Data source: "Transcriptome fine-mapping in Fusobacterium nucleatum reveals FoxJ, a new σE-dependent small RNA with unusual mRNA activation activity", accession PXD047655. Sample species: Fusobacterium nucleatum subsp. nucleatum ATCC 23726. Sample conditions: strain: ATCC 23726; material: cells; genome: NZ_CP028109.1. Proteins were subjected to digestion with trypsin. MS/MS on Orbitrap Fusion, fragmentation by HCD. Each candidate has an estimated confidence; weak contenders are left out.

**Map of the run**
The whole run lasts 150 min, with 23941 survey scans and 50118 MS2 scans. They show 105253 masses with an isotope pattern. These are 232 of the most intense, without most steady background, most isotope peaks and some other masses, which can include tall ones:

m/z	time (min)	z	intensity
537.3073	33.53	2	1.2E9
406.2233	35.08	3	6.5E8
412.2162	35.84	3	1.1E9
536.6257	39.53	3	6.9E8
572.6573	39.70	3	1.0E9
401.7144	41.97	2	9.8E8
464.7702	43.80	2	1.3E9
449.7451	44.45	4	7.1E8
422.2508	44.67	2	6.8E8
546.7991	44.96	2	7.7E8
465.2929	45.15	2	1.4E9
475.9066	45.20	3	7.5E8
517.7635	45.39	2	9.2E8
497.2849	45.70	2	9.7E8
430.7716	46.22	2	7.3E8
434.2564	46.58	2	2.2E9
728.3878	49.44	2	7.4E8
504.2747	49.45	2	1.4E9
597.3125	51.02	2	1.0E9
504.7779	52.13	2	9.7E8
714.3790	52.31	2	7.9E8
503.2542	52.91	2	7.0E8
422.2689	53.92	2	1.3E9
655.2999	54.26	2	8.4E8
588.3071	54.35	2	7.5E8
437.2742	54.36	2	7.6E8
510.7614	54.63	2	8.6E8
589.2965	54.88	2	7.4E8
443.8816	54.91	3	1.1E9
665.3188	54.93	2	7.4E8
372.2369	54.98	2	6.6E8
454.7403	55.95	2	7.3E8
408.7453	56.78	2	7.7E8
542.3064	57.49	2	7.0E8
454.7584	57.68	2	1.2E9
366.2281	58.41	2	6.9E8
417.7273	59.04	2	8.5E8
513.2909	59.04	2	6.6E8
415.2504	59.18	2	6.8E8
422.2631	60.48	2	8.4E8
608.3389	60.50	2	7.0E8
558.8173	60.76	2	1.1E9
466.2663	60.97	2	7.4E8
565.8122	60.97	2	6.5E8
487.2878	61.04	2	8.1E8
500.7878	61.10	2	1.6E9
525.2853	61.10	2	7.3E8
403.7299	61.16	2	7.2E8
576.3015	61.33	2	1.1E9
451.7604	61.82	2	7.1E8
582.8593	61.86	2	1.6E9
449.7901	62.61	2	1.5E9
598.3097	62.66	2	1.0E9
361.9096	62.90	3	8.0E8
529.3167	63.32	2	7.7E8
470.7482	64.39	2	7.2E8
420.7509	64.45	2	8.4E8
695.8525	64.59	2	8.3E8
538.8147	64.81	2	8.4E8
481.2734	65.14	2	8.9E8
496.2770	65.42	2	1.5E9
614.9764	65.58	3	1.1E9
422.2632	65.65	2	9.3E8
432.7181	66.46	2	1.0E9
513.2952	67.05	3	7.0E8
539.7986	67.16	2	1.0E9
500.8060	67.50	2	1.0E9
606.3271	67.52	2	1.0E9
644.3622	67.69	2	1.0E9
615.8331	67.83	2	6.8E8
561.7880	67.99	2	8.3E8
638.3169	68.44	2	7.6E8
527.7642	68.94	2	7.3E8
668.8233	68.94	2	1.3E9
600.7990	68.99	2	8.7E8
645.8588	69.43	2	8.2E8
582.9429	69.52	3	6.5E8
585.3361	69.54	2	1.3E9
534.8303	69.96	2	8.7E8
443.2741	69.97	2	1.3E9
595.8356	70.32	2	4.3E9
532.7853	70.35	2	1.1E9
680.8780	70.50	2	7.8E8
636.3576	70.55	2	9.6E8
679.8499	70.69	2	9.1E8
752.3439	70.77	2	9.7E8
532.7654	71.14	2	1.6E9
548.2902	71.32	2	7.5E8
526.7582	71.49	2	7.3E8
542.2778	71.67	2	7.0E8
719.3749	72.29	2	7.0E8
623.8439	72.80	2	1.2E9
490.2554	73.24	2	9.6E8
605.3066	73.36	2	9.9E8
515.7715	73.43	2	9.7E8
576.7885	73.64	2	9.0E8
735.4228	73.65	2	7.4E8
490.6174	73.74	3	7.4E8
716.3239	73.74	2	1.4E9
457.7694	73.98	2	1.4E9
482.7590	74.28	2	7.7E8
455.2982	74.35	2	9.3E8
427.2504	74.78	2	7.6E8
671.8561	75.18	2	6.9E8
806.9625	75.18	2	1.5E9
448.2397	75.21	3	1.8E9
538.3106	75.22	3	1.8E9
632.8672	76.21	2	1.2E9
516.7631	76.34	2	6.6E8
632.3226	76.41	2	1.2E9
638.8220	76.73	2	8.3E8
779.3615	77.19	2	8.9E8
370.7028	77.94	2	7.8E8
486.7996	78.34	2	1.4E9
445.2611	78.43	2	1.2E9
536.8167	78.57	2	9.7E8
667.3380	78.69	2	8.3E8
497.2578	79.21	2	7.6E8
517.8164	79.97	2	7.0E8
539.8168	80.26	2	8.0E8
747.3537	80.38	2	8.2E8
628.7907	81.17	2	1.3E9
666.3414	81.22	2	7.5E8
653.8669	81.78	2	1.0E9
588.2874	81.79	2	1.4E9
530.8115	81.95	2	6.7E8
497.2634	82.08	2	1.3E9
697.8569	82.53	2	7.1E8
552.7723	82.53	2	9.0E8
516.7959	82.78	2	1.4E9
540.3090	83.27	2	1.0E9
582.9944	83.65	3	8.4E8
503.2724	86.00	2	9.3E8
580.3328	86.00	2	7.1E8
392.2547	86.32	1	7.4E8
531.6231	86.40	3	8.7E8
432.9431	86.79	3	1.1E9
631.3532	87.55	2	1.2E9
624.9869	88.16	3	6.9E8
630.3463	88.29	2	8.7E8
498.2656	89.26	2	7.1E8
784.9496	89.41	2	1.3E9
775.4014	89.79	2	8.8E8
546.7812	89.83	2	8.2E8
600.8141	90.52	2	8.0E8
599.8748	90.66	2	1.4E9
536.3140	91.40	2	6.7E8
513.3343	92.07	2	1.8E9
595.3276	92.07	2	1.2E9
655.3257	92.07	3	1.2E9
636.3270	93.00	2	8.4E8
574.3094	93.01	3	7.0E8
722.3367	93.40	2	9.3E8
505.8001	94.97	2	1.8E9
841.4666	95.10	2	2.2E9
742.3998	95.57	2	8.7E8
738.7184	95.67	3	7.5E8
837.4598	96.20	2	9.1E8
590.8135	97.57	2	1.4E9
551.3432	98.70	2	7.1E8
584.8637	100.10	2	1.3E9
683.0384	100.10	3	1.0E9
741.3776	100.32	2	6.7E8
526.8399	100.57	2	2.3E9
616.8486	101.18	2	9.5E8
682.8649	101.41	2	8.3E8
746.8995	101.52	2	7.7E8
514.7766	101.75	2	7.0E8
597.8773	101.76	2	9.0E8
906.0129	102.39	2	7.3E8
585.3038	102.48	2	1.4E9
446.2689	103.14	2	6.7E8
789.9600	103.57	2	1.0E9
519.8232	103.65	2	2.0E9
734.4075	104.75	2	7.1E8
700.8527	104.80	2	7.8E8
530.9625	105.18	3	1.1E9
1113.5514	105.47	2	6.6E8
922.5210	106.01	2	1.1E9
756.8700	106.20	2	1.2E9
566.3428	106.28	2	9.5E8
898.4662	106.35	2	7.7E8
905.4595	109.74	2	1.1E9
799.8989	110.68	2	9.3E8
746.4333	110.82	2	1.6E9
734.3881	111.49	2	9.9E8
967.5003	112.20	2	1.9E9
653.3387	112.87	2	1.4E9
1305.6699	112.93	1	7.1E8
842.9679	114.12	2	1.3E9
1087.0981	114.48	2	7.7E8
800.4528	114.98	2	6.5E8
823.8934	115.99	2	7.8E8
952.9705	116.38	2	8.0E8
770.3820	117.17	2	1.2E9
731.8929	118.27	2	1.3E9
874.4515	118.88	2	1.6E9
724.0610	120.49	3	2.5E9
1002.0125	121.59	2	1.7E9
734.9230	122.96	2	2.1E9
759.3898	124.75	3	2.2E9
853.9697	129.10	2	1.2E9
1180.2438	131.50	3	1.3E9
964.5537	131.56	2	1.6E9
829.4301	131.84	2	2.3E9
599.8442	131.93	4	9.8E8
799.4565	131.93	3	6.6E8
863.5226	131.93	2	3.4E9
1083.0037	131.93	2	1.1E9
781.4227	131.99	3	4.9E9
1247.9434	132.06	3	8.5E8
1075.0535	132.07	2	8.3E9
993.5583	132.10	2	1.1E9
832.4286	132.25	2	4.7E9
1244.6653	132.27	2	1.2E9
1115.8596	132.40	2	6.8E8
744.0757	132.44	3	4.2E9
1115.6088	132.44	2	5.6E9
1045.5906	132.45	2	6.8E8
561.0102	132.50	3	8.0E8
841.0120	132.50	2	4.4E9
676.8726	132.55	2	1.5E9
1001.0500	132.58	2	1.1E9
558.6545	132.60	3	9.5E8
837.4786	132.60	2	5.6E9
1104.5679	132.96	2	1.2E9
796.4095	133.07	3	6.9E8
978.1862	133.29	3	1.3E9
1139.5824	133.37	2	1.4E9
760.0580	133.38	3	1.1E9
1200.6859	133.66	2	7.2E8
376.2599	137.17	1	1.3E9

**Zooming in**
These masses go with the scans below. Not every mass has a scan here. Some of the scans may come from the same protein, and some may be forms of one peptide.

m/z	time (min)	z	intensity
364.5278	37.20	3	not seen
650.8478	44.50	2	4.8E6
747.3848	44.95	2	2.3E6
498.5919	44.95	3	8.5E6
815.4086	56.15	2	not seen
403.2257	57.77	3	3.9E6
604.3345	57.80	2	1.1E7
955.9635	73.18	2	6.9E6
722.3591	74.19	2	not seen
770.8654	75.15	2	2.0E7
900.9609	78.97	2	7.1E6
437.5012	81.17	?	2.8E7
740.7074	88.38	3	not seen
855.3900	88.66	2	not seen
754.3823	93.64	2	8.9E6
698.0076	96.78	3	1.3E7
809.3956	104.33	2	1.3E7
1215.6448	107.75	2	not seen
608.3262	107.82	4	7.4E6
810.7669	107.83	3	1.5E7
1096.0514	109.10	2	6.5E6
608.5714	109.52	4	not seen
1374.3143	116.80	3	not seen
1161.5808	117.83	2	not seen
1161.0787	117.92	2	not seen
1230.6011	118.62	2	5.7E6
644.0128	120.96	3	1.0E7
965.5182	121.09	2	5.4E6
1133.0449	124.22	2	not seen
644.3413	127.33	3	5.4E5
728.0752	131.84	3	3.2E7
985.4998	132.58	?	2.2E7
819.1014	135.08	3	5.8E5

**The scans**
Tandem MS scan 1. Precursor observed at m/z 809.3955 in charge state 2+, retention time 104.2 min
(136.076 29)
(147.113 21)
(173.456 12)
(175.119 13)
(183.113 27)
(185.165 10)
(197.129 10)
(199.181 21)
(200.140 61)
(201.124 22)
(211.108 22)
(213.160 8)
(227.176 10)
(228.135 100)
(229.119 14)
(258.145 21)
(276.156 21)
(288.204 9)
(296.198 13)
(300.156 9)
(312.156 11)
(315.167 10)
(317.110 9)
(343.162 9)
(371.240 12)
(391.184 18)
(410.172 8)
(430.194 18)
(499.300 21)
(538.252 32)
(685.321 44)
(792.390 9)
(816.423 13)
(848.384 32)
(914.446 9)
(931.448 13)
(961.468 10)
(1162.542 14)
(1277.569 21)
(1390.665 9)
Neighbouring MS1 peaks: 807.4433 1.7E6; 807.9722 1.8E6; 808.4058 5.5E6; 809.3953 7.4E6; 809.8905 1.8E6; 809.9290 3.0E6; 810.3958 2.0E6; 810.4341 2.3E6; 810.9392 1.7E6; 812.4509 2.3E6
Fragment annotation: {"y1": 147.113, "y2": 276.156, "y3": 391.184, "y4": 538.252, "y5": 685.321, "y6": 848.384, "y7": 961.468, "y9": 1162.542, "y10": 1277.569, "y11": 1390.665, "b2": 228.135, "y2-H2O": 258.145, "b2-NH3": 211.108, "a2": 200.140, "ID-CO internal": 201.124, "ID internal": 229.119, "SNL internal": 315.167, "DSN internal": 317.110, "NID internal": 343.162, "FFD internal": 410.172, "NIDS internal": 430.194, "immonium Y": 136.076}
Hits:
* INIDSNLYFFDEK (prob. 0.99)
Probable co-eluting peptide: LIDGETGIDLITSYDTTDQPVR, charge 3, m/z 808.07; its peaks: y1 175.119, b2 227.176, y3 371.240, y4 499.300, y7 816.423, b9 914.446, y8 931.448

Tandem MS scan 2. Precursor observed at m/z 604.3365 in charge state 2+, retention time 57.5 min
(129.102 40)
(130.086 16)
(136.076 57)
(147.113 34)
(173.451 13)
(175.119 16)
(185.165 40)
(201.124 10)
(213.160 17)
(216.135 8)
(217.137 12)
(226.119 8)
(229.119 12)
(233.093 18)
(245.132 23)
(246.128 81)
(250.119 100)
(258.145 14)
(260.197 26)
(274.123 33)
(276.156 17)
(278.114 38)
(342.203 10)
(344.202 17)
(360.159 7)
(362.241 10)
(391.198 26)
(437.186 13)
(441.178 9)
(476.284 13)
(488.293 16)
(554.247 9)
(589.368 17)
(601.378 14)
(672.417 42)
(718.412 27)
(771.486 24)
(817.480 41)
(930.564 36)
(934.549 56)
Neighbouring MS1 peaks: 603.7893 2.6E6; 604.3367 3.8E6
Fragment annotation: {"y1": 147.113, "y3": 362.241, "y4": 476.284, "y5": 589.368, "y6": 718.412, "y7": 817.480, "y8": 930.564, "b2": 278.114, "b3": 391.198, "y1-H2O": 129.102, "y1-NH3": 130.086, "a2": 250.119, "LV-CO internal": 185.165, "VE-CO internal": 201.124, "LV internal": 213.160, "SK internal": 216.135, "VE internal": 229.119, "LVE internal": 342.203, "immonium Y": 136.076}
Hits:
* NYLVEINSKK (prob. 0.99)

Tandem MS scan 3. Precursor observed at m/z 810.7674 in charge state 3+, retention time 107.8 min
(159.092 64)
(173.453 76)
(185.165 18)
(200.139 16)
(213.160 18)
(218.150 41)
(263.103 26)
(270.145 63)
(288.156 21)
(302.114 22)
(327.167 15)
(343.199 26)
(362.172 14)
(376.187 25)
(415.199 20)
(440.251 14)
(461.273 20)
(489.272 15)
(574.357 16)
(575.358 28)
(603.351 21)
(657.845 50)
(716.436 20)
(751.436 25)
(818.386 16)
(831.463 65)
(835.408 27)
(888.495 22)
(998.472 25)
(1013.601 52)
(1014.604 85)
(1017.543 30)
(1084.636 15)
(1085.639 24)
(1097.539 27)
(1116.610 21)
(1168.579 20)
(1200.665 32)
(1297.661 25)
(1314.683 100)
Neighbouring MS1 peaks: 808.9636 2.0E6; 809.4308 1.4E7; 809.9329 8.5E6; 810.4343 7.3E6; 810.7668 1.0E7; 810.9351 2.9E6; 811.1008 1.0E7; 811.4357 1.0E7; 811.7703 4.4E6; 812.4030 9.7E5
Fragment annotation: {"y2": 218.150, "y7": 751.436, "y8": 888.495, "y12": 1314.683, "y12 2+": 657.845, "b3": 343.199, "b5": 603.351, "b6": 716.436, "b7": 831.463, "b8": 1017.543, "b9": 1116.610, "y2-H2O": 200.139, "y12-NH3": 1297.661, "a5": 575.358, "DF internal": 263.103, "DW internal": 302.114, "VDF internal": 362.172, "DFL internal": 376.187, "LDW internal": 415.199, "DFLL internal": 489.272, "immonium W": 159.092}
Hits:
* KVDFLLDWVPNTNHTGLYVAK (prob. 0.90)
Probable co-eluting peptide: SSLMDAPSAAILNSLK, charge 2, m/z 809.43; its peaks: b3 288.156, y4 461.273, y5 574.357, y10 1013.601, y11 1084.636

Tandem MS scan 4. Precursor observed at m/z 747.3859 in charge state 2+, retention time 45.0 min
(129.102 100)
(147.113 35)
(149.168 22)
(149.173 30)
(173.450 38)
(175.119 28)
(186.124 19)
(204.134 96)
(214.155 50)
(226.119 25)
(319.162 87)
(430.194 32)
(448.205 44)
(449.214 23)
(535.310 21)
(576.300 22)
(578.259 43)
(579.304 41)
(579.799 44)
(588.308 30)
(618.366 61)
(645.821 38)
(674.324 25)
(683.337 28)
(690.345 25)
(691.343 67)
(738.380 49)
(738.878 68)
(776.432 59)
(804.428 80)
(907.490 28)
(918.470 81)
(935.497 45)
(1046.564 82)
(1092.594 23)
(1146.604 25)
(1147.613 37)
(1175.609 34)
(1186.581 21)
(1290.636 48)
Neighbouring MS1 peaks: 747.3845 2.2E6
Fragment annotation: {"y1": 147.113, "y2": 204.134, "y3": 319.162, "y4": 448.205, "y5": 576.300, "y6": 690.345, "b3": 449.214, "b4": 578.259, "b5": 691.343, "b6": 804.428, "b7": 918.470, "b8": 1046.564, "b9": 1175.609, "b9 2+": 588.308, "b10": 1290.636, "b10 2+": 645.821, "y1-H2O": 129.102, "y2-H2O": 186.124, "y4-H2O": 430.194, "b9-H2O 2+": 579.304, "b9-NH3 2+": 579.799, "a6": 776.432, "a9": 1147.613, "parent-H2O 2+": 738.380, "parent-NH3 2+": 738.878}
Hits:
* RYEELINKEDGK (prob. 0.99)

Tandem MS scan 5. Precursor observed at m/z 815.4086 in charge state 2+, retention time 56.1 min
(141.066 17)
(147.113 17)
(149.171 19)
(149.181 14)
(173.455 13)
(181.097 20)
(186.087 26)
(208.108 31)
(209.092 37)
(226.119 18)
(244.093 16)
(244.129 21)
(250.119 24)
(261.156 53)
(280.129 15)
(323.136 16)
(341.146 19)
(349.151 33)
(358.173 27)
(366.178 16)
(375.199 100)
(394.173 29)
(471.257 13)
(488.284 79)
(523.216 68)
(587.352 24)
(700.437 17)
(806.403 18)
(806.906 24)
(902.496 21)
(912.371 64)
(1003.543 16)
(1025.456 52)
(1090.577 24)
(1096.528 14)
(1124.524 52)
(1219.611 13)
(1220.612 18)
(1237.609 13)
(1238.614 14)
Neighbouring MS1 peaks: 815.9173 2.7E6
Fragment annotation: {"y1": 147.113, "y2": 261.156, "y3": 375.199, "y4": 488.284, "y5": 587.352, "y6": 700.437, "y8": 902.496, "y9": 1003.543, "y10": 1090.577, "y11": 1219.611, "b2": 226.119, "y2-NH3": 244.129, "y3-NH3": 358.173, "y4-NH3": 471.257, "b2-H2O": 208.108, "b2-NH3": 209.092, "b3-NH3": 280.129, "b4-NH3": 394.173, "b5-NH3": 523.216, "b9-H2O": 912.371, "b10-H2O": 1025.456, "b11-H2O": 1124.524, "b12-H2O": 1237.609, "parent-H2O 2+": 806.403, "AN internal": 186.087, "NE internal": 244.093, "parent-H2O 2+ iso1": 806.906, "y11 iso1": 1220.612, "b12-H2O iso1": 1238.614}
Hits:
* QPANESTSDLVINNK (prob. 0.99)

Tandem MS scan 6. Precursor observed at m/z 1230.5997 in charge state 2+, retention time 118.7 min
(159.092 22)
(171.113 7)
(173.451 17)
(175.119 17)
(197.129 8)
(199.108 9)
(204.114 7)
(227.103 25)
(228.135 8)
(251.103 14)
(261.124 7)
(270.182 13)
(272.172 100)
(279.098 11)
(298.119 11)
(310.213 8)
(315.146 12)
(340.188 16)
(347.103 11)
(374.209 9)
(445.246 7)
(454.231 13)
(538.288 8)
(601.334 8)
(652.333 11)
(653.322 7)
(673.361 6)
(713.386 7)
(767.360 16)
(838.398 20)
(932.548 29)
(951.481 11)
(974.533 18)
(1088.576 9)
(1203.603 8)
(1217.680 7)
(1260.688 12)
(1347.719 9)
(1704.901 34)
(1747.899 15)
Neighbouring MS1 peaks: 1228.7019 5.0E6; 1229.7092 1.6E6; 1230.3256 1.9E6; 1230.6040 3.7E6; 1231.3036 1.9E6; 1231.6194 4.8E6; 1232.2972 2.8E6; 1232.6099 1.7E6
Fragment annotation: {"y4": 538.288, "y5": 652.333, "y6": 767.360, "y7": 838.398, "y8": 951.481, "y11": 1260.688, "y12": 1347.719, "b2": 279.098, "a2": 251.103}
Hits:
* DYAPELNFYSPVIIAN[Deamidated]NDYLK (prob. 0.60)
* DYAPELNFYSPVIIANN[Deamidated]DYLK (prob. 0.30)
The peaks do not settle the modification site.

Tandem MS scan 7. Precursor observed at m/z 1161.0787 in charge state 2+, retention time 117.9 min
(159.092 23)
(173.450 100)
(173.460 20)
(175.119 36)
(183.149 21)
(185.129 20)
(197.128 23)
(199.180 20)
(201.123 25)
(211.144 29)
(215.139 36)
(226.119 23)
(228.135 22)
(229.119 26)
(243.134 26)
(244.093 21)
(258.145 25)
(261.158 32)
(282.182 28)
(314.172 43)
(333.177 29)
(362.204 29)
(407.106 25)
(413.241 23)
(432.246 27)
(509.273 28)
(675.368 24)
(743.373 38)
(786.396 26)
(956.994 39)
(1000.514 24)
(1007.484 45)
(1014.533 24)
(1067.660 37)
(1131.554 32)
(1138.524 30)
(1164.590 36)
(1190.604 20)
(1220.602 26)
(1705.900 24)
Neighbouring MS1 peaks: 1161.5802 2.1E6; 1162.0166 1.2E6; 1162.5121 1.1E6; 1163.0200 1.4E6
Fragment annotation: {"y2": 261.158, "y3": 362.204, "y4": 509.273, "y6": 743.373, "y9": 1000.514, "y10": 1131.554, "b11": 1190.604, "b2-NH3": 211.144}
Hits:
* KVEIGGSENYIMSGISFFTNK (prob. 0.90)
Probable co-eluting peptide: VSIAC[Carbamidomethyl]MDFNFMGGSMGSVVGEK, charge 2, m/z 1162.01; its peaks: y3 333.177, y4 432.246, y7 675.368, y11 1007.484, y12 1138.524

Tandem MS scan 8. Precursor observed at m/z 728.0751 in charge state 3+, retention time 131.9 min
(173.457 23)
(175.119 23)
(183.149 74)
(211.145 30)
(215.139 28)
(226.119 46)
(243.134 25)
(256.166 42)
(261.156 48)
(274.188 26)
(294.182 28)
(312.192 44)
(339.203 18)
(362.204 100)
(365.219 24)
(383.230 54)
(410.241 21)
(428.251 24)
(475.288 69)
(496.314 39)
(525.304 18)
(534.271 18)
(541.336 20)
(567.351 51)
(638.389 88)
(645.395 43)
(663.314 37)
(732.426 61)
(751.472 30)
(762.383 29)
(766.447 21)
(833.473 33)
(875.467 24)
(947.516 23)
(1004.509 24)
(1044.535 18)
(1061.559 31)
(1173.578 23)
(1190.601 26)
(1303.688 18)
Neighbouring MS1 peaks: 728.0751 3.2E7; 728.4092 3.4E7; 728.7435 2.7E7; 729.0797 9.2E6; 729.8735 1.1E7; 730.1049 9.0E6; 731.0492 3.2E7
Fragment annotation: {"y2": 261.156, "y3": 362.204, "y4": 475.288, "y6": 645.395, "y7": 732.426, "y8": 833.473, "y9": 947.516, "y10": 1061.559, "y11": 1190.601, "y12": 1303.688, "b3": 226.119, "b4": 339.203, "b9": 766.447, "y10-NH3": 1044.535, "y11-NH3": 1173.578, "PI-CO internal": 183.149, "PI internal": 211.145, "IT internal": 215.139, "IE internal": 243.134, "AIA internal": 256.166, "PIT-H2O internal": 294.182, "PIT internal": 312.192, "APIT internal": 383.230, "PITAI internal": 496.314, "PITAIA internal": 567.351}
Hits:
* GAPITAIAAIIENNTSGIITNK (prob. 0.98)

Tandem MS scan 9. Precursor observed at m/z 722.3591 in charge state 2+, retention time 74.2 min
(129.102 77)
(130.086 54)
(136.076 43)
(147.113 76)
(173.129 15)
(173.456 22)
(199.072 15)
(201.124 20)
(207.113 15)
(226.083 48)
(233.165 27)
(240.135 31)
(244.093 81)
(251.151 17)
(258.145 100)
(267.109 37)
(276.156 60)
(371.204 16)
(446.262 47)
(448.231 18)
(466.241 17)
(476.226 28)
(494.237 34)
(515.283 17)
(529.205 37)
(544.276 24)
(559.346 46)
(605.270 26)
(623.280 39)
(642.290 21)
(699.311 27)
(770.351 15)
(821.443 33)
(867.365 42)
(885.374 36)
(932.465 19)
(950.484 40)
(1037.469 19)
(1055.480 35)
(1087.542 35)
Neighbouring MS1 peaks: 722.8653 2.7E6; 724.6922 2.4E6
Fragment annotation: {"y1": 147.113, "y2": 276.156, "y4": 446.262, "y5": 559.346, "y7": 821.443, "y8": 950.484, "y9": 1087.542, "y9 2+": 544.276, "b2": 244.093, "b4": 494.237, "b5": 623.280, "b6": 770.351, "b7": 885.374, "b9": 1055.480, "y1-H2O": 129.102, "y1-NH3": 130.086, "y2-H2O": 258.145, "b2-H2O": 226.083, "b4-H2O": 476.226, "b5-H2O": 605.270, "b7-H2O": 867.365, "b9-H2O": 1037.469, "a4": 466.241, "IH internal": 251.151, "HE internal": 267.109, "HEFD internal": 529.205}
Hits:
* ENIHEFDIGIEK (prob. 0.99)

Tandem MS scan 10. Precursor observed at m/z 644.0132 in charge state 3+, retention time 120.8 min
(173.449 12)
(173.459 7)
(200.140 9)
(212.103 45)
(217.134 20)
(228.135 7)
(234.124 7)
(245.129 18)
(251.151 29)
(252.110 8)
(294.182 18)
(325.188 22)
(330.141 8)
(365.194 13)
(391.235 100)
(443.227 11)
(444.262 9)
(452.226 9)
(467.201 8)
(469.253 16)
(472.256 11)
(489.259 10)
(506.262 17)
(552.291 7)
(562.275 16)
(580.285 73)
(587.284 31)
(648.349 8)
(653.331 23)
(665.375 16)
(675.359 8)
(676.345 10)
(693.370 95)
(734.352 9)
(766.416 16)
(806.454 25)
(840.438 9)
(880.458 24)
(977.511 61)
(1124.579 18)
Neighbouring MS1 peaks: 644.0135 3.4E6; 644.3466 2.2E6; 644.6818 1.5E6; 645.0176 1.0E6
Fragment annotation: {"y2": 294.182, "y3": 391.235, "y4": 506.262, "y5": 653.331, "y6": 766.416, "y7": 880.458, "y8": 977.511, "y8 2+": 489.259, "y9": 1124.579, "y14 2+": 840.438, "b2": 251.151, "b3": 365.194, "b4": 452.226, "b5": 580.285, "b6": 693.370, "b7": 806.454, "b5-H2O": 562.275, "b6-H2O": 675.359, "b6-NH3": 676.345, "a5": 552.291, "a6": 665.375, "NI-CO internal": 200.140, "PN internal": 212.103, "FP-CO internal": 217.134, "NI internal": 228.135, "FP internal": 245.129, "HN internal": 252.110, "PNI internal": 325.188, "NSQ internal": 330.141, "NSQI internal": 443.227, "HNSQ internal": 467.201, "IFPN internal": 472.256, "PNIFD internal": 587.284}
Hits:
* LHNSQIIFPNIFDPFK (prob. 0.99)

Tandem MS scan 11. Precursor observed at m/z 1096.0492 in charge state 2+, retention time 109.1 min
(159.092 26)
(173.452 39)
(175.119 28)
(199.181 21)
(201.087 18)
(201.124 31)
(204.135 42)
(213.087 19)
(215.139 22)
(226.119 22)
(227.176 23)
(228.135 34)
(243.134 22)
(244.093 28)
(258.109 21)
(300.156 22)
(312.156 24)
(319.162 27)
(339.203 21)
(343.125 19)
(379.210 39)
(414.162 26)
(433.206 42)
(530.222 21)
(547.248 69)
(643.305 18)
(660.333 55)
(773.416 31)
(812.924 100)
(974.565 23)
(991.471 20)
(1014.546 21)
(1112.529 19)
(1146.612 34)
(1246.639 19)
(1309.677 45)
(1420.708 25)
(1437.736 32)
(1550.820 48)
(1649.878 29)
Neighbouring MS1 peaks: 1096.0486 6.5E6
Fragment annotation: {"y2": 204.135, "y3": 319.162, "y4": 433.206, "y5": 547.248, "y6": 660.333, "y7": 773.416, "b8": 991.471, "y5-NH3": 530.222, "y6-NH3": 643.305, "b3-NH3": 339.203, "immonium W": 159.092}
Hits:
* KINMFNNEWQLLLNNDGK (prob. 0.90)

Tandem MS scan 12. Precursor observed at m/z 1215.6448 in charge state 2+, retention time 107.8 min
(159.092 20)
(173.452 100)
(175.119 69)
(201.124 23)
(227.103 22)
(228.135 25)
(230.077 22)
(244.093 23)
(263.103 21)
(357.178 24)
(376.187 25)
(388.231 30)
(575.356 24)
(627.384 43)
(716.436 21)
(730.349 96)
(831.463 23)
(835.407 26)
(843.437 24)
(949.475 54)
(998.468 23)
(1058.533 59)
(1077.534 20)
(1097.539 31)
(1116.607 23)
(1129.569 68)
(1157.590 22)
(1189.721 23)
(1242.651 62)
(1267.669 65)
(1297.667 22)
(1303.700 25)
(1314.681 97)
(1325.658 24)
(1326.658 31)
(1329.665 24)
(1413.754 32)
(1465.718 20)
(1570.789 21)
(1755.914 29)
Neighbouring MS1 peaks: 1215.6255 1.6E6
The same neutral mass as scan 3, in a different charge state and at about the same time. The peaks in common include that scan's b6, b7, b9 and y12.
Fragment annotation: {"y12": 1314.681, "y13": 1413.754, "b6": 716.436, "b7": 831.463, "b9": 1116.607, "y2-NH3": 201.124, "y12-NH3": 1297.667, "immonium W": 159.092}
Hits:
* KVDFLLDWVPNTNHTGLYVAK (prob. 0.60)

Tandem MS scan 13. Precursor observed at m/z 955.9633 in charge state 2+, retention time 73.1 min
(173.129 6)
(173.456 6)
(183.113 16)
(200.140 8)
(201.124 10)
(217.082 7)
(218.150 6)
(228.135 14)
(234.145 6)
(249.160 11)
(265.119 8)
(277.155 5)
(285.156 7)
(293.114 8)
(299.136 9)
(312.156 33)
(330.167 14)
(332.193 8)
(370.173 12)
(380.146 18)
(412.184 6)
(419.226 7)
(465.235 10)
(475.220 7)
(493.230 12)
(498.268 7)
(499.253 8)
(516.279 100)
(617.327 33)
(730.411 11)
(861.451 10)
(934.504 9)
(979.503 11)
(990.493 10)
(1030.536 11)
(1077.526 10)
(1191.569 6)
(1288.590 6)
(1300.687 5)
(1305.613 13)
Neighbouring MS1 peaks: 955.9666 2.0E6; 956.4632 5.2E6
Fragment annotation: {"y2": 218.150, "y3": 332.193, "y4": 419.226, "y5": 516.279, "y6": 617.327, "y7": 730.411, "y8": 861.451, "y9": 990.493, "y10": 1077.526, "y11": 1191.569, "y12": 1305.613, "b2": 201.124, "b3": 330.167, "b4": 493.230, "y2-H2O": 200.140, "y5-H2O": 498.268, "y5-NH3": 499.253, "y12-NH3": 1288.590, "b2-H2O": 183.113, "b3-H2O": 312.156, "b4-H2O": 475.220, "a2": 173.129, "a4": 465.235, "SE internal": 217.082, "IN internal": 228.135, "YI-CO internal": 249.160, "EY-CO internal": 265.119, "YI internal": 277.155, "EY internal": 293.114, "PSN internal": 299.136, "PSNA internal": 370.173, "SEY internal": 380.146}
Hits:
* LSEYINNSEMLTPSNAK (prob. 0.99)

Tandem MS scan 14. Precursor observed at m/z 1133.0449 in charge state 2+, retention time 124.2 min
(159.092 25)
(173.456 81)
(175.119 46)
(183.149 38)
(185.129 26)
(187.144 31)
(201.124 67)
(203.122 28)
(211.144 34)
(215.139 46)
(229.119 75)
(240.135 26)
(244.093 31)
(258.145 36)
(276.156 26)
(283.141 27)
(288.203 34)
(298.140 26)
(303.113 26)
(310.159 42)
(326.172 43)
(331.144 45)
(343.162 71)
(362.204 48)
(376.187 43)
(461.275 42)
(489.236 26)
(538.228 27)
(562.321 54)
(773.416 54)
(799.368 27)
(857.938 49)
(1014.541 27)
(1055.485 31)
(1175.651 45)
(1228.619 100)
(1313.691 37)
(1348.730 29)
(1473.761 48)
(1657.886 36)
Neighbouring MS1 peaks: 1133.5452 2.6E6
Fragment annotation: {"y3": 362.204, "y4": 461.275, "y5": 562.321, "y12": 1473.761, "b2": 229.119, "b3": 343.162, "a2": 201.124, "NMG internal": 303.113, "PID internal": 326.172, "PIDY internal": 489.236, "PIDYYF internal": 799.368}
Hits:
* VENMGNFPIDYYFLTVNTK (prob. 0.90)

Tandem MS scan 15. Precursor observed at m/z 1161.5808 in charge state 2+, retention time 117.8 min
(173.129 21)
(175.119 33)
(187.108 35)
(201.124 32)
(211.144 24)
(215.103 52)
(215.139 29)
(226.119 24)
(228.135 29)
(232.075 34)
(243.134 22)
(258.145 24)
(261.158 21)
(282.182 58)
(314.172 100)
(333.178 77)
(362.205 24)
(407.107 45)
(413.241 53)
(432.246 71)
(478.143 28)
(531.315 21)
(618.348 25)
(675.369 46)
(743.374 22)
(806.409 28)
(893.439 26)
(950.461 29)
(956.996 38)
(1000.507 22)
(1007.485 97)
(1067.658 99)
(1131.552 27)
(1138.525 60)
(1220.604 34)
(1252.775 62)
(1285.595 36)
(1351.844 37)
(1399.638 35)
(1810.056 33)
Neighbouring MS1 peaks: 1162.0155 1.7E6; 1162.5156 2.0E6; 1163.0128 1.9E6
Fragment annotation: {"y2": 261.158, "y3": 362.205, "y6": 743.374, "y9": 1000.507, "y10": 1131.552, "b2-NH3": 211.144}
Hits:
* KVEIGGSENYIMSGISFFTNK at M+1 (prob. 0.90)

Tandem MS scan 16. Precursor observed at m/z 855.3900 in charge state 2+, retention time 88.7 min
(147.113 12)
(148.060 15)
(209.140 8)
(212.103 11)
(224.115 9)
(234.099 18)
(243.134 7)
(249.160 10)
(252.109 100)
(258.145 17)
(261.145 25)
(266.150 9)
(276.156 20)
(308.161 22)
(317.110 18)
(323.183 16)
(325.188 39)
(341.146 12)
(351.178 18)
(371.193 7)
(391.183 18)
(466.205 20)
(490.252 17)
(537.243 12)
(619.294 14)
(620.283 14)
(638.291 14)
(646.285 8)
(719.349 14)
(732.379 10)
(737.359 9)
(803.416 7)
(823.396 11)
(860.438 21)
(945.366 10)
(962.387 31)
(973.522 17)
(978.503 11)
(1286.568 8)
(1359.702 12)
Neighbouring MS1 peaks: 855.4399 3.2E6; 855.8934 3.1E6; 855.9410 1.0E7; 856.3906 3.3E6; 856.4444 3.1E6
Fragment annotation: {"y1": 148.060, "y2": 261.145, "b2": 212.103, "b3": 325.188, "b8": 823.396, "b12": 1286.568, "y2-H2O": 243.134, "b3-NH3": 308.161, "SND internal": 317.110, "PEN internal": 341.146, "PENTGF internal": 646.285}
Hits:
* NPIPENTGFSNDYLE (prob. 0.90)
Probable co-eluting peptide: GGHVDATVLGALEVDEK, charge 2, m/z 855.44; its peaks: y1 147.113, b3 252.109, y2 276.156, b4 351.178, y3 391.183, b5 466.205, y4 490.252, b6 537.243, y5 619.294, b7 638.291, y6 732.379, b8 737.359, y7 803.416, y8 860.438, y9 973.522, b11 978.503, y13 1359.702

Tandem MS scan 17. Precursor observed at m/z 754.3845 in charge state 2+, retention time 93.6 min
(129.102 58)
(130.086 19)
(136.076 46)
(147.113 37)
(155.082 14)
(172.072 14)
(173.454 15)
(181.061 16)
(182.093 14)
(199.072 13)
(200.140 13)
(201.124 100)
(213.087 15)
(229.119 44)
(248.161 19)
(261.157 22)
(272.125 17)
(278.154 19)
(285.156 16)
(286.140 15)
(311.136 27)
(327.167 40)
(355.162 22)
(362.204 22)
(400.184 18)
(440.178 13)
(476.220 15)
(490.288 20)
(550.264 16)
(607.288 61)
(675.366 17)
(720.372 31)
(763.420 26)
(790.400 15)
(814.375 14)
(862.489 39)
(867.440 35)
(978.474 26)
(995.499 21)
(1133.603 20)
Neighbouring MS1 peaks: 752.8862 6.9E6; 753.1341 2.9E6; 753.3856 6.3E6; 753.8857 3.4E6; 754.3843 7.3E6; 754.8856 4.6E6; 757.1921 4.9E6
Fragment annotation: {"y1": 147.113, "y2": 261.157, "y3": 362.204, "y5": 550.264, "y6": 607.288, "y7": 720.372, "y8": 867.440, "y9": 995.499, "b2": 229.119, "b3": 286.140, "b4": 400.184, "y1-H2O": 129.102, "y1-NH3": 130.086, "y4-NH3": 476.220, "y9-NH3": 978.474, "a2": 201.124, "GN internal": 172.072, "IGN internal": 285.156}
Hits:
* DIGNIQFIGGMTNK (prob. 0.99)
Probable co-eluting peptide: ESGVDGVVSSVLETK, charge 2, m/z 753.39; its peaks: y2 248.161, y4 490.288, y7 763.420, y8 862.489, y11 1133.603

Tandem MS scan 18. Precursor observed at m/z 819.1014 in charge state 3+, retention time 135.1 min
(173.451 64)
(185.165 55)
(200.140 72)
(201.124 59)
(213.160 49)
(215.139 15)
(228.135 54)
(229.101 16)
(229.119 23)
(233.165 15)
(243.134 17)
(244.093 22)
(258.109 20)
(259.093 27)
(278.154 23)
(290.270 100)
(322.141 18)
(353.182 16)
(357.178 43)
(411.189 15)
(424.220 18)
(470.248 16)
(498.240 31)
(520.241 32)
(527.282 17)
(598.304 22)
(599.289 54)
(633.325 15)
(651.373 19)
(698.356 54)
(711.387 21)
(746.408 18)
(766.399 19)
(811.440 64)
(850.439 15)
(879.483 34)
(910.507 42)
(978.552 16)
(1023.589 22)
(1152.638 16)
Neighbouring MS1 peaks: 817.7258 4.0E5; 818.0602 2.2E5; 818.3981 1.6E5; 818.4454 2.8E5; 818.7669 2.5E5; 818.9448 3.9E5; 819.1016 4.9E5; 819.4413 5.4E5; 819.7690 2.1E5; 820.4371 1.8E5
Fragment annotation: {"y2": 278.154, "y4": 498.240, "y5": 599.289, "y6": 698.356, "y7": 811.440, "y8": 910.507, "y9": 1023.589, "y10": 1152.638, "b2": 228.135, "b3": 357.178, "b4": 520.241, "b5": 633.325, "b6": 746.408, "a2": 200.140, "IV-CO internal": 185.165, "VT internal": 201.124, "IV internal": 213.160, "IE-CO internal": 215.139, "IE internal": 243.134, "QE internal": 258.109, "EE internal": 259.093, "TGY internal": 322.141}
Hits:
* NIEYLLQEGIEEIVIVTGYMK at M+1 (prob. 0.99)

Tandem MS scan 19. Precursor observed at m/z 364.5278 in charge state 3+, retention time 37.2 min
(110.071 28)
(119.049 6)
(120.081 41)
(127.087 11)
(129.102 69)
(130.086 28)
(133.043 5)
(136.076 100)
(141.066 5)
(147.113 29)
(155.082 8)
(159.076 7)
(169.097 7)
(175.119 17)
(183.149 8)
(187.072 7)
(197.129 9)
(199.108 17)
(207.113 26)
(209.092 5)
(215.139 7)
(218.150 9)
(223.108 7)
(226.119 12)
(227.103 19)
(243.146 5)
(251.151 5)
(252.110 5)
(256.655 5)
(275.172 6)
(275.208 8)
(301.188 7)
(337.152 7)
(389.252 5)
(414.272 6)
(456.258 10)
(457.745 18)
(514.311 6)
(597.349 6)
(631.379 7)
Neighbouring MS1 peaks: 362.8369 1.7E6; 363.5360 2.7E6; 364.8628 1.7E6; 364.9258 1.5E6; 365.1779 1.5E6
Fragment annotation: {"y1": 147.113, "y2": 275.208, "y3": 389.252, "y5": 631.379, "y1-H2O": 129.102, "y1-NH3": 130.086, "a2": 207.113, "immonium Y": 136.076}
Hits:
* YAPELENKK (prob. 0.95)

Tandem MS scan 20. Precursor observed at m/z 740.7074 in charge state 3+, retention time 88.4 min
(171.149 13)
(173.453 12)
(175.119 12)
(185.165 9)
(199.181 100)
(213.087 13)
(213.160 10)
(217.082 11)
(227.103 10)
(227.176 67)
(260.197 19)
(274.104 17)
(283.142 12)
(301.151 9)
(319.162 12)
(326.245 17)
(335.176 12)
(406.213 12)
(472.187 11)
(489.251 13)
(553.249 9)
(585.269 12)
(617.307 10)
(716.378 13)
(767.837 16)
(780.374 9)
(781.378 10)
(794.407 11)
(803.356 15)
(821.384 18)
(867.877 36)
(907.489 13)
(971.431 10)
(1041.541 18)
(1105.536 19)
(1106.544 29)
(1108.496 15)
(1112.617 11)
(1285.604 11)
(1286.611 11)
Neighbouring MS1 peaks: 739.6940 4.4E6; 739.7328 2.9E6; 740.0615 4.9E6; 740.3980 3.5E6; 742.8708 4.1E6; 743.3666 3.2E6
Fragment annotation: {"y2": 260.197, "y10": 1112.617, "b8": 971.431, "b9": 1108.496, "b13 2+": 767.837, "b14 2+": 803.356, "b15 2+": 867.877}
Hits:
* KGYQYAMEHPEEAAEILIK (prob. 0.90)
Probable co-eluting peptide: LIVVNSLKDEPDIVQM[Oxidation]AGMK, charge 3, m/z 739.40; its peaks: b2 227.176, b3 326.245, y3 335.176, y4 406.213, y5 553.249, y7 780.374, y10 1105.536

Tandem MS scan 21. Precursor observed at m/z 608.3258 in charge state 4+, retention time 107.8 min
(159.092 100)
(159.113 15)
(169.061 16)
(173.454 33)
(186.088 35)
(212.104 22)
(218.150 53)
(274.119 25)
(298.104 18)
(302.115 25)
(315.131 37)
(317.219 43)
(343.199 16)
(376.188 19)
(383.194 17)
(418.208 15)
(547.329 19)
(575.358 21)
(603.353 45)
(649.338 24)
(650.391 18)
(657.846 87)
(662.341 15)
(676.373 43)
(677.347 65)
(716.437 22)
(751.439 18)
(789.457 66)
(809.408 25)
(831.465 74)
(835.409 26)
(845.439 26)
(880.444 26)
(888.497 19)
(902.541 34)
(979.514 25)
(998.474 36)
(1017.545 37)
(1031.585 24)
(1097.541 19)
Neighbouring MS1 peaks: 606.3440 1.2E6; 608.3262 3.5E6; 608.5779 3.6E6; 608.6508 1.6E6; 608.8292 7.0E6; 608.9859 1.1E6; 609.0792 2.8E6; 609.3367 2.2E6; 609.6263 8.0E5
The same neutral mass as scan 3, at another charge and at about the same time. Shared peaks include that scan's b5, b6, b7, b8, y2, y7, y8 and y12 2+.
Fragment annotation: {"y2": 218.150, "y3": 317.219, "y3 2+": 159.113, "y6": 650.391, "y7": 751.439, "y8": 888.497, "y12 2+": 657.846, "b3": 343.199, "b5": 603.353, "b6": 716.437, "b7": 831.465, "b8": 1017.545, "y12-NH3 2+": 649.338, "a5": 575.358, "PN internal": 212.104, "DW-CO internal": 274.119, "DW internal": 302.115, "DFL internal": 376.188, "immonium W": 159.092}
Hits:
* KVDFLLDWVPNTNHTGLYVAK (prob. 0.99)
Probable co-eluting peptide: KMGFVNPAVAFSEALDK, charge 3, m/z 608.65; its peaks: y6 662.341, b6 677.347, y7 809.408, b8 845.439, y8 880.444, y9 979.514

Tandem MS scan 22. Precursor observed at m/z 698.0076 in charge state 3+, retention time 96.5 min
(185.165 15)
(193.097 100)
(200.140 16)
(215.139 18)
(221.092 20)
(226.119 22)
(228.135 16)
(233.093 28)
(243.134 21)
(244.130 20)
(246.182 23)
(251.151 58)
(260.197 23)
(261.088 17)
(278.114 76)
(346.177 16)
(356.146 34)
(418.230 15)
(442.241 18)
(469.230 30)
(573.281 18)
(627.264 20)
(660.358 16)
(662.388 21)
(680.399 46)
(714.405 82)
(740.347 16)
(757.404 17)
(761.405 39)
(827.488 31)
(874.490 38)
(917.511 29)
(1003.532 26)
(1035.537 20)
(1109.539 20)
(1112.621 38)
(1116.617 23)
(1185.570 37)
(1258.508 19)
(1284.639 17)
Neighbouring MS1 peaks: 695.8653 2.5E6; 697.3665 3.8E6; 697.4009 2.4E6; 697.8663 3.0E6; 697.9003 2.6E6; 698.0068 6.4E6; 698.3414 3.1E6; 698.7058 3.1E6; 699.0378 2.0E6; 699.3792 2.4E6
Fragment annotation: {"y2": 260.197, "y10": 1112.621, "b2": 221.092, "a2": 193.097}
Hits:
* GYQYAMEHPEEAAEILIK (prob. 0.60)
Probable co-eluting peptide: EGLAQVVLVGNQEAIMHSAK, charge 3, m/z 698.71; its peaks: y4 442.241, y5 573.281, y7 757.404, y11 1185.570, y12 1284.639

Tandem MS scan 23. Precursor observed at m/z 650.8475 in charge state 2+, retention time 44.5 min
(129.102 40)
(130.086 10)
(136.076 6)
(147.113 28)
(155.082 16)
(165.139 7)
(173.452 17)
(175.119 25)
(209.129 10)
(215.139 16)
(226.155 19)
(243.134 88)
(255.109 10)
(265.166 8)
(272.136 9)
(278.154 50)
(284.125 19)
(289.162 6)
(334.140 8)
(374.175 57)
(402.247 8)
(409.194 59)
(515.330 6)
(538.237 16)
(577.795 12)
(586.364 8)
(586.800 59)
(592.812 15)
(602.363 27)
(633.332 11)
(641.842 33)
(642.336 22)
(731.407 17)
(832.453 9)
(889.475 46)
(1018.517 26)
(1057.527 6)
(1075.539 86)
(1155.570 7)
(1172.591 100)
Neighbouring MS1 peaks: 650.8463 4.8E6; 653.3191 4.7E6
Fragment annotation: {"y1": 175.119, "y2": 289.162, "y3": 402.247, "y4": 515.330, "y5": 602.363, "y6": 731.407, "y7": 832.453, "y8": 889.475, "y9": 1018.517, "y10": 1075.539, "y11": 1172.591, "y11 2+": 586.800, "b2": 226.155, "y2-NH3": 272.136, "y10-H2O": 1057.527, "y11-NH3": 1155.570, "y11-H2O 2+": 577.795, "b2-NH3": 209.129, "b3-H2O": 265.166, "parent-H2O 2+": 641.842, "parent-NH3 2+": 642.336, "PG internal": 155.082, "PGE internal": 284.125}
Hits:
* KPGEGTESIINR (prob. 0.99)

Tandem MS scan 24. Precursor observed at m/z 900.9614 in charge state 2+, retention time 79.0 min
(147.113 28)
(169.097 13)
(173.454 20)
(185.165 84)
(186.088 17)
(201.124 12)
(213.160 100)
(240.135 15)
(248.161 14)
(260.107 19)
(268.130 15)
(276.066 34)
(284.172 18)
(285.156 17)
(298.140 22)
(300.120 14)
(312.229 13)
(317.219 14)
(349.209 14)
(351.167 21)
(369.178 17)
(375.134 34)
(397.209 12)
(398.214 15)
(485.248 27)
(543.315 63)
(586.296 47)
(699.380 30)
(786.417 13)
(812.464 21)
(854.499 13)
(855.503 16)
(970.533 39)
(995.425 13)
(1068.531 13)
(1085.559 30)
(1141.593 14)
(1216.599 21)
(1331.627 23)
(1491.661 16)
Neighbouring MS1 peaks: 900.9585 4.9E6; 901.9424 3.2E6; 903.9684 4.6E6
Fragment annotation: {"y1": 147.113, "y3": 317.219, "y5": 543.315, "y8": 854.499, "b2": 186.088, "b3": 285.156, "b3-NH3": 268.130, "b4-NH3": 369.178}
Hits:
* QGVTFQN[Deamidated]GNPLTPEAVK (prob. 0.60)
* QGVTFQNGN[Deamidated]PLTPEAVK (prob. 0.10)
* QGVTFQ[Deamidated]NGNPLTPEAVK (prob. 0.05)

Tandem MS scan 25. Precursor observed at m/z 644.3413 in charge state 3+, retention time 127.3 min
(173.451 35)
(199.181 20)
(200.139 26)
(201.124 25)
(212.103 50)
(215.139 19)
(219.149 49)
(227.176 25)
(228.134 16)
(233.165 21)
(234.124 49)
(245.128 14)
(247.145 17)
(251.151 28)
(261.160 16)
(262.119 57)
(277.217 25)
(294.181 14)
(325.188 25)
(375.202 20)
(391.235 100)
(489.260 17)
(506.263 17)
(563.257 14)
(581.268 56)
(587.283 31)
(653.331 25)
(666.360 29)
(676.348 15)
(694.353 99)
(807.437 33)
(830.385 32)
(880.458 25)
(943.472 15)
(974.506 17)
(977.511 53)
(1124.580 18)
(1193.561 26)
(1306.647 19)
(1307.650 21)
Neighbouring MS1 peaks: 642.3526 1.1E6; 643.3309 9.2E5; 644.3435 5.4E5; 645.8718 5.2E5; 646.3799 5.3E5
Against scan 10, this peptide measures about 0.98 Da heavier. Shared peaks include scan 10's y2, y3, y4, y5, y7, y8, y8 2+ and y9. Moved by the same mass: scan 10's b5 to 581.268, b6 to 694.353, b7 to 807.437.
Fragment annotation: {"y2": 294.181, "y3": 391.235, "y4": 506.263, "y5": 653.331, "y7": 880.458, "y8": 977.511, "y8 2+": 489.260, "y9": 1124.580, "b2": 251.151, "b5": 581.268, "b6": 694.353, "b7": 807.437, "b5-H2O": 563.257, "b6-H2O": 676.348, "a6": 666.360, "II-CO internal": 199.181, "NI-CO internal": 200.139, "PN internal": 212.103, "II internal": 227.176, "NI internal": 228.134, "IF-CO internal": 233.165, "FP internal": 245.128, "IF internal": 261.160, "PNI internal": 325.188, "NIF internal": 375.202, "PNIFD internal": 587.283}
Hits:
* LHN[Deamidated]SQIIFPNIFDPFK (prob. 0.80)
* LHNSQ[Deamidated]IIFPNIFDPFK (prob. 0.15)
The peaks do not settle the modification site.

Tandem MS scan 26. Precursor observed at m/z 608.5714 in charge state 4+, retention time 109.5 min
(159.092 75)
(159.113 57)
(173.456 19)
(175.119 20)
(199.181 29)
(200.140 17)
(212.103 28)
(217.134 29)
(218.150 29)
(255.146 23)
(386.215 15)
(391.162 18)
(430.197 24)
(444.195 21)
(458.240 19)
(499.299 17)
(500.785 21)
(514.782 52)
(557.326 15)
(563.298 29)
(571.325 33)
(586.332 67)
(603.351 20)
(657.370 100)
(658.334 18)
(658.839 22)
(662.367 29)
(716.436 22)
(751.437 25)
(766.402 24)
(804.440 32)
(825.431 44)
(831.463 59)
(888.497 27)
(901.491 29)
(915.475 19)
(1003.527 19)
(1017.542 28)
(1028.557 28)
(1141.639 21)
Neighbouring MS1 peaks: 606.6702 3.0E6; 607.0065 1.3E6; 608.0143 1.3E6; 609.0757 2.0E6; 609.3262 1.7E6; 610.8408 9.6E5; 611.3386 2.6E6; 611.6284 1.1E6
Relative to scan 3, this peptide measures about 0.98 Da heavier. Recurring here: that scan's b5, b6, b7, b8, y2, y7 and y8. Moved by the same mass, divided by the ion's charge: scan 3's y12 2+ to 658.334.
Fragment annotation: {"y2": 218.150, "y3 2+": 159.113, "y7": 751.437, "y8": 888.497, "y9": 1003.527, "y12 2+": 658.334, "b5": 603.351, "b6": 716.436, "b7": 831.463, "b8": 1017.542, "y2-H2O": 200.140, "immonium W": 159.092, "y12 2+ iso1": 658.839}
Hits:
* KVDFLLDWVPNTN[Deamidated]HTGLYVAK (prob. 0.80)
* KVDFLLDWVPN[Deamidated]TNHTGLYVAK (prob. 0.15)
The peaks do not settle the modification site.

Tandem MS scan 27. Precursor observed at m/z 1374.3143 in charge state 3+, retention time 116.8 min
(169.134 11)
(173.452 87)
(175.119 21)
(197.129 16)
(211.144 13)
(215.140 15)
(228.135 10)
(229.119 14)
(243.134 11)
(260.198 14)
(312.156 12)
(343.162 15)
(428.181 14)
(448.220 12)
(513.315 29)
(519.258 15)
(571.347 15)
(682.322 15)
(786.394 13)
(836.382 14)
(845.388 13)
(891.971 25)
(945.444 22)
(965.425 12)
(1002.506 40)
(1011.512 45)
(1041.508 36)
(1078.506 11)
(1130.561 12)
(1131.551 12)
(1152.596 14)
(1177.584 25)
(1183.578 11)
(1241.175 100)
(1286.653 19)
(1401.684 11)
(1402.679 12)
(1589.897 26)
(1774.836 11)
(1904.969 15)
Fragment annotation: {"y3": 448.220, "y4": 519.258, "y5": 682.322, "y6": 845.388, "y8": 1041.508, "y10": 1183.578, "b8": 836.382, "b9": 965.425, "b10": 1078.506, "b11": 1177.584, "PNTD internal": 428.181}
Hits:
* DSGDFSKVELVPNTDDNSITPLSNGAFDAAPVYYAWDK at M+2 (prob. 0.80)

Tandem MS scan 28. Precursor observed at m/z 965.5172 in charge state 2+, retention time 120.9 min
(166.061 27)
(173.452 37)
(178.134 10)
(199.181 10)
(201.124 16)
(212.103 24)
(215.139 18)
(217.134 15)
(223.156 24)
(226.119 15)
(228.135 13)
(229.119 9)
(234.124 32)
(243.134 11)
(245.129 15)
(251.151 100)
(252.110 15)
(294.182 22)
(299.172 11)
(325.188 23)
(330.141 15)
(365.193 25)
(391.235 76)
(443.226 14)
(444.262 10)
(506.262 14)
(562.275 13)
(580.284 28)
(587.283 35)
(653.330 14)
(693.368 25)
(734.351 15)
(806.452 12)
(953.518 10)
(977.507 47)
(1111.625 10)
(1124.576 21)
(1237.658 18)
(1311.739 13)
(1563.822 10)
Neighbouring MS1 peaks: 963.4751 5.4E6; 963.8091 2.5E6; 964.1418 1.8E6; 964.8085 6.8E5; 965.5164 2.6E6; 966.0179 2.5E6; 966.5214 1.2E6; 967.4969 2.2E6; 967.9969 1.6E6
Same neutral mass as scan 10, in a different charge state and at about the same time. Shared peaks include scan 10's b6, b7, y2, y3, y4, y5, y8 and y9.
Fragment annotation: {"y2": 294.182, "y3": 391.235, "y4": 506.262, "y5": 653.330, "y8": 977.507, "y9": 1124.576, "y10": 1237.658, "b2": 251.151, "b3": 365.193, "b5": 580.284, "b6": 693.368, "b7": 806.452, "b8": 953.518, "b5-H2O": 562.275, "a2": 223.156, "PN internal": 212.103, "FP-CO internal": 217.134, "NI internal": 228.135, "FP internal": 245.129, "HN internal": 252.110, "PNI internal": 325.188, "NSQ internal": 330.141, "NSQI internal": 443.226, "PNIFD internal": 587.283}
Hits:
* LHNSQIIFPNIFDPFK (prob. 0.99)

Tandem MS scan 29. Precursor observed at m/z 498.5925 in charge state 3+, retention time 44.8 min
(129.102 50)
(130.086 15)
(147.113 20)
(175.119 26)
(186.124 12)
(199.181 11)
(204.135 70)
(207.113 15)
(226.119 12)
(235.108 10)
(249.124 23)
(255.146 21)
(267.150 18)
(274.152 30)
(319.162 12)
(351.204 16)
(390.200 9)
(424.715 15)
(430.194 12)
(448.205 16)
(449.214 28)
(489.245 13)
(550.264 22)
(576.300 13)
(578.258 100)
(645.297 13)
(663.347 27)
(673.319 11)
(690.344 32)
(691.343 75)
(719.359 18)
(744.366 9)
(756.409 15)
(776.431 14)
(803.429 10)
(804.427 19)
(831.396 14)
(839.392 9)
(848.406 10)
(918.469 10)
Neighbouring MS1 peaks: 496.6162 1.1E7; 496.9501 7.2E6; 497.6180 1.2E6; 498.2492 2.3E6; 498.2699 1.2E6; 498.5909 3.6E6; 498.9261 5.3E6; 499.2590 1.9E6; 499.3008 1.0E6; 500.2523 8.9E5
The same neutral mass as scan 4, in a different charge state and at about the same time. The peaks in common include scan 4's b6, b7, y1, y2, y3, y4, y5 and y6.
Fragment annotation: {"y1": 147.113, "y2": 204.135, "y3": 319.162, "y4": 448.205, "y5": 576.300, "y6": 690.344, "y7": 803.429, "b3": 449.214, "b4": 578.258, "b5": 691.343, "b6": 804.427, "b7": 918.469, "y1-H2O": 129.102, "y1-NH3": 130.086, "y2-H2O": 186.124, "y4-H2O": 430.194, "a4": 550.264, "a5": 663.347, "a6": 776.431}
Hits:
* RYEELINKEDGK (prob. 0.99)

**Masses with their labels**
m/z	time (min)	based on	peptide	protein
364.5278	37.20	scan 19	YAPELENKK	NMT1/THI5-like protein (D5RB01)
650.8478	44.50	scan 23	KPGEGTESIINR	Choline/ethanolamine kinase (D5RBG6)
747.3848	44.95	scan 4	RYEELINKEDGK	Choline/ethanolamine kinase (D5RBG6)
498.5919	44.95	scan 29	RYEELINKEDGK	Choline/ethanolamine kinase (D5RBG6)
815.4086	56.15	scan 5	QPANESTSDLVINNK	NMT1/THI5-like protein (D5RB01)
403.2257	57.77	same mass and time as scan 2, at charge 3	NYLVEINSKK	Choline/ethanolamine kinase (D5RBG6)
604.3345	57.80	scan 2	NYLVEINSKK	Choline/ethanolamine kinase (D5RBG6)
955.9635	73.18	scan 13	LSEYINNSEMLTPSNAK	Choline/ethanolamine kinase (D5RBG6)
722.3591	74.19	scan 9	ENIHEFDIGIEK	Choline/ethanolamine kinase (D5RBG6)
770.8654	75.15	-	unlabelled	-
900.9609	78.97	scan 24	QGVTFQN[Deamidated]GNPLTPEAVK (uncertain)	ABC transporter, substrate-binding protein, family 5 (D5RCI9), if the peptide is right
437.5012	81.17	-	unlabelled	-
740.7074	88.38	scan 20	KGYQYAMEHPEEAAEILIK	NMT1/THI5-like protein (D5RB01)
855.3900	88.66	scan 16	NPIPENTGFSNDYLE	NMT1/THI5-like protein (D5RB01)
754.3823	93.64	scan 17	DIGNIQFIGGMTNK	Choline/ethanolamine kinase (D5RBG6)
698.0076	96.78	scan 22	GYQYAMEHPEEAAEILIK (uncertain)	NMT1/THI5-like protein (D5RB01), if the peptide is right
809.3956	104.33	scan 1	INIDSNLYFFDEK	Choline/ethanolamine kinase (D5RBG6)
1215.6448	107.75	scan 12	KVDFLLDWVPNTNHTGLYVAK (uncertain)	NMT1/THI5-like protein (D5RB01), if the peptide is right
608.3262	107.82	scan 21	KVDFLLDWVPNTNHTGLYVAK	NMT1/THI5-like protein (D5RB01)
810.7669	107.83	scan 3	KVDFLLDWVPNTNHTGLYVAK	NMT1/THI5-like protein (D5RB01)
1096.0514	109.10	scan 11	KINMFNNEWQLLLNNDGK	Choline/ethanolamine kinase (D5RBG6)
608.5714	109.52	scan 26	KVDFLLDWVPNTN[Deamidated]HTGLYVAK (site uncertain)	NMT1/THI5-like protein (D5RB01)
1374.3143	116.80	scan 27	DSGDFSKVELVPNTDDNSITPLSNGAFDAAPVYYAWDK at M+2 (uncertain)	NMT1/THI5-like protein (D5RB01), if the peptide is right
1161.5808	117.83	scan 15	KVEIGGSENYIMSGISFFTNK at M+1	Choline/ethanolamine kinase (D5RBG6)
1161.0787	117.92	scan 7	KVEIGGSENYIMSGISFFTNK	Choline/ethanolamine kinase (D5RBG6)
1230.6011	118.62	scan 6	DYAPELNFYSPVIIAN[Deamidated]NDYLK (site uncertain)	NMT1/THI5-like protein (D5RB01)
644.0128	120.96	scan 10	LHNSQIIFPNIFDPFK	Choline/ethanolamine kinase (D5RBG6)
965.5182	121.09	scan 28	LHNSQIIFPNIFDPFK	Choline/ethanolamine kinase (D5RBG6)
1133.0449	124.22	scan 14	VENMGNFPIDYYFLTVNTK	ABC transporter, substrate-binding protein, family 5 (D5RCI9)
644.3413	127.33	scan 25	LHN[Deamidated]SQIIFPNIFDPFK (site uncertain)	Choline/ethanolamine kinase (D5RBG6)
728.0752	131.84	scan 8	GAPITAIAAIIENNTSGIITNK	NMT1/THI5-like protein (D5RB01)
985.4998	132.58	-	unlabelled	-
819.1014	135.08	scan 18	NIEYLLQEGIEEIVIVTGYMK at M+1	Choline/ethanolamine kinase (D5RBG6)

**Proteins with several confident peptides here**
- Scans 1, 2, 4, 7, 9, 10, 11, 13, 15, 17, 18, 23, 25, 28 and 29: 11 peptides of Choline/ethanolamine kinase (HMPREF0397_0551, D5RBG6). These scans cover residues 37-57, 124-141, 144-164, 194-205, 257-280, 285-296, 309-321, 326-342, 355-370 and 374-385 of its 534 residues.
- Scans 3, 5, 6, 8, 16, 19, 20, 21 and 26: 7 peptides of NMT1/THI5-like protein (HMPREF0397_0386, D5RB01). These scans cover residues 37-57, 73-87, 105-126, 214-234, 249-276 and 320-334 of its 334 residues. Scans 12, 22 and 27 may belong here too.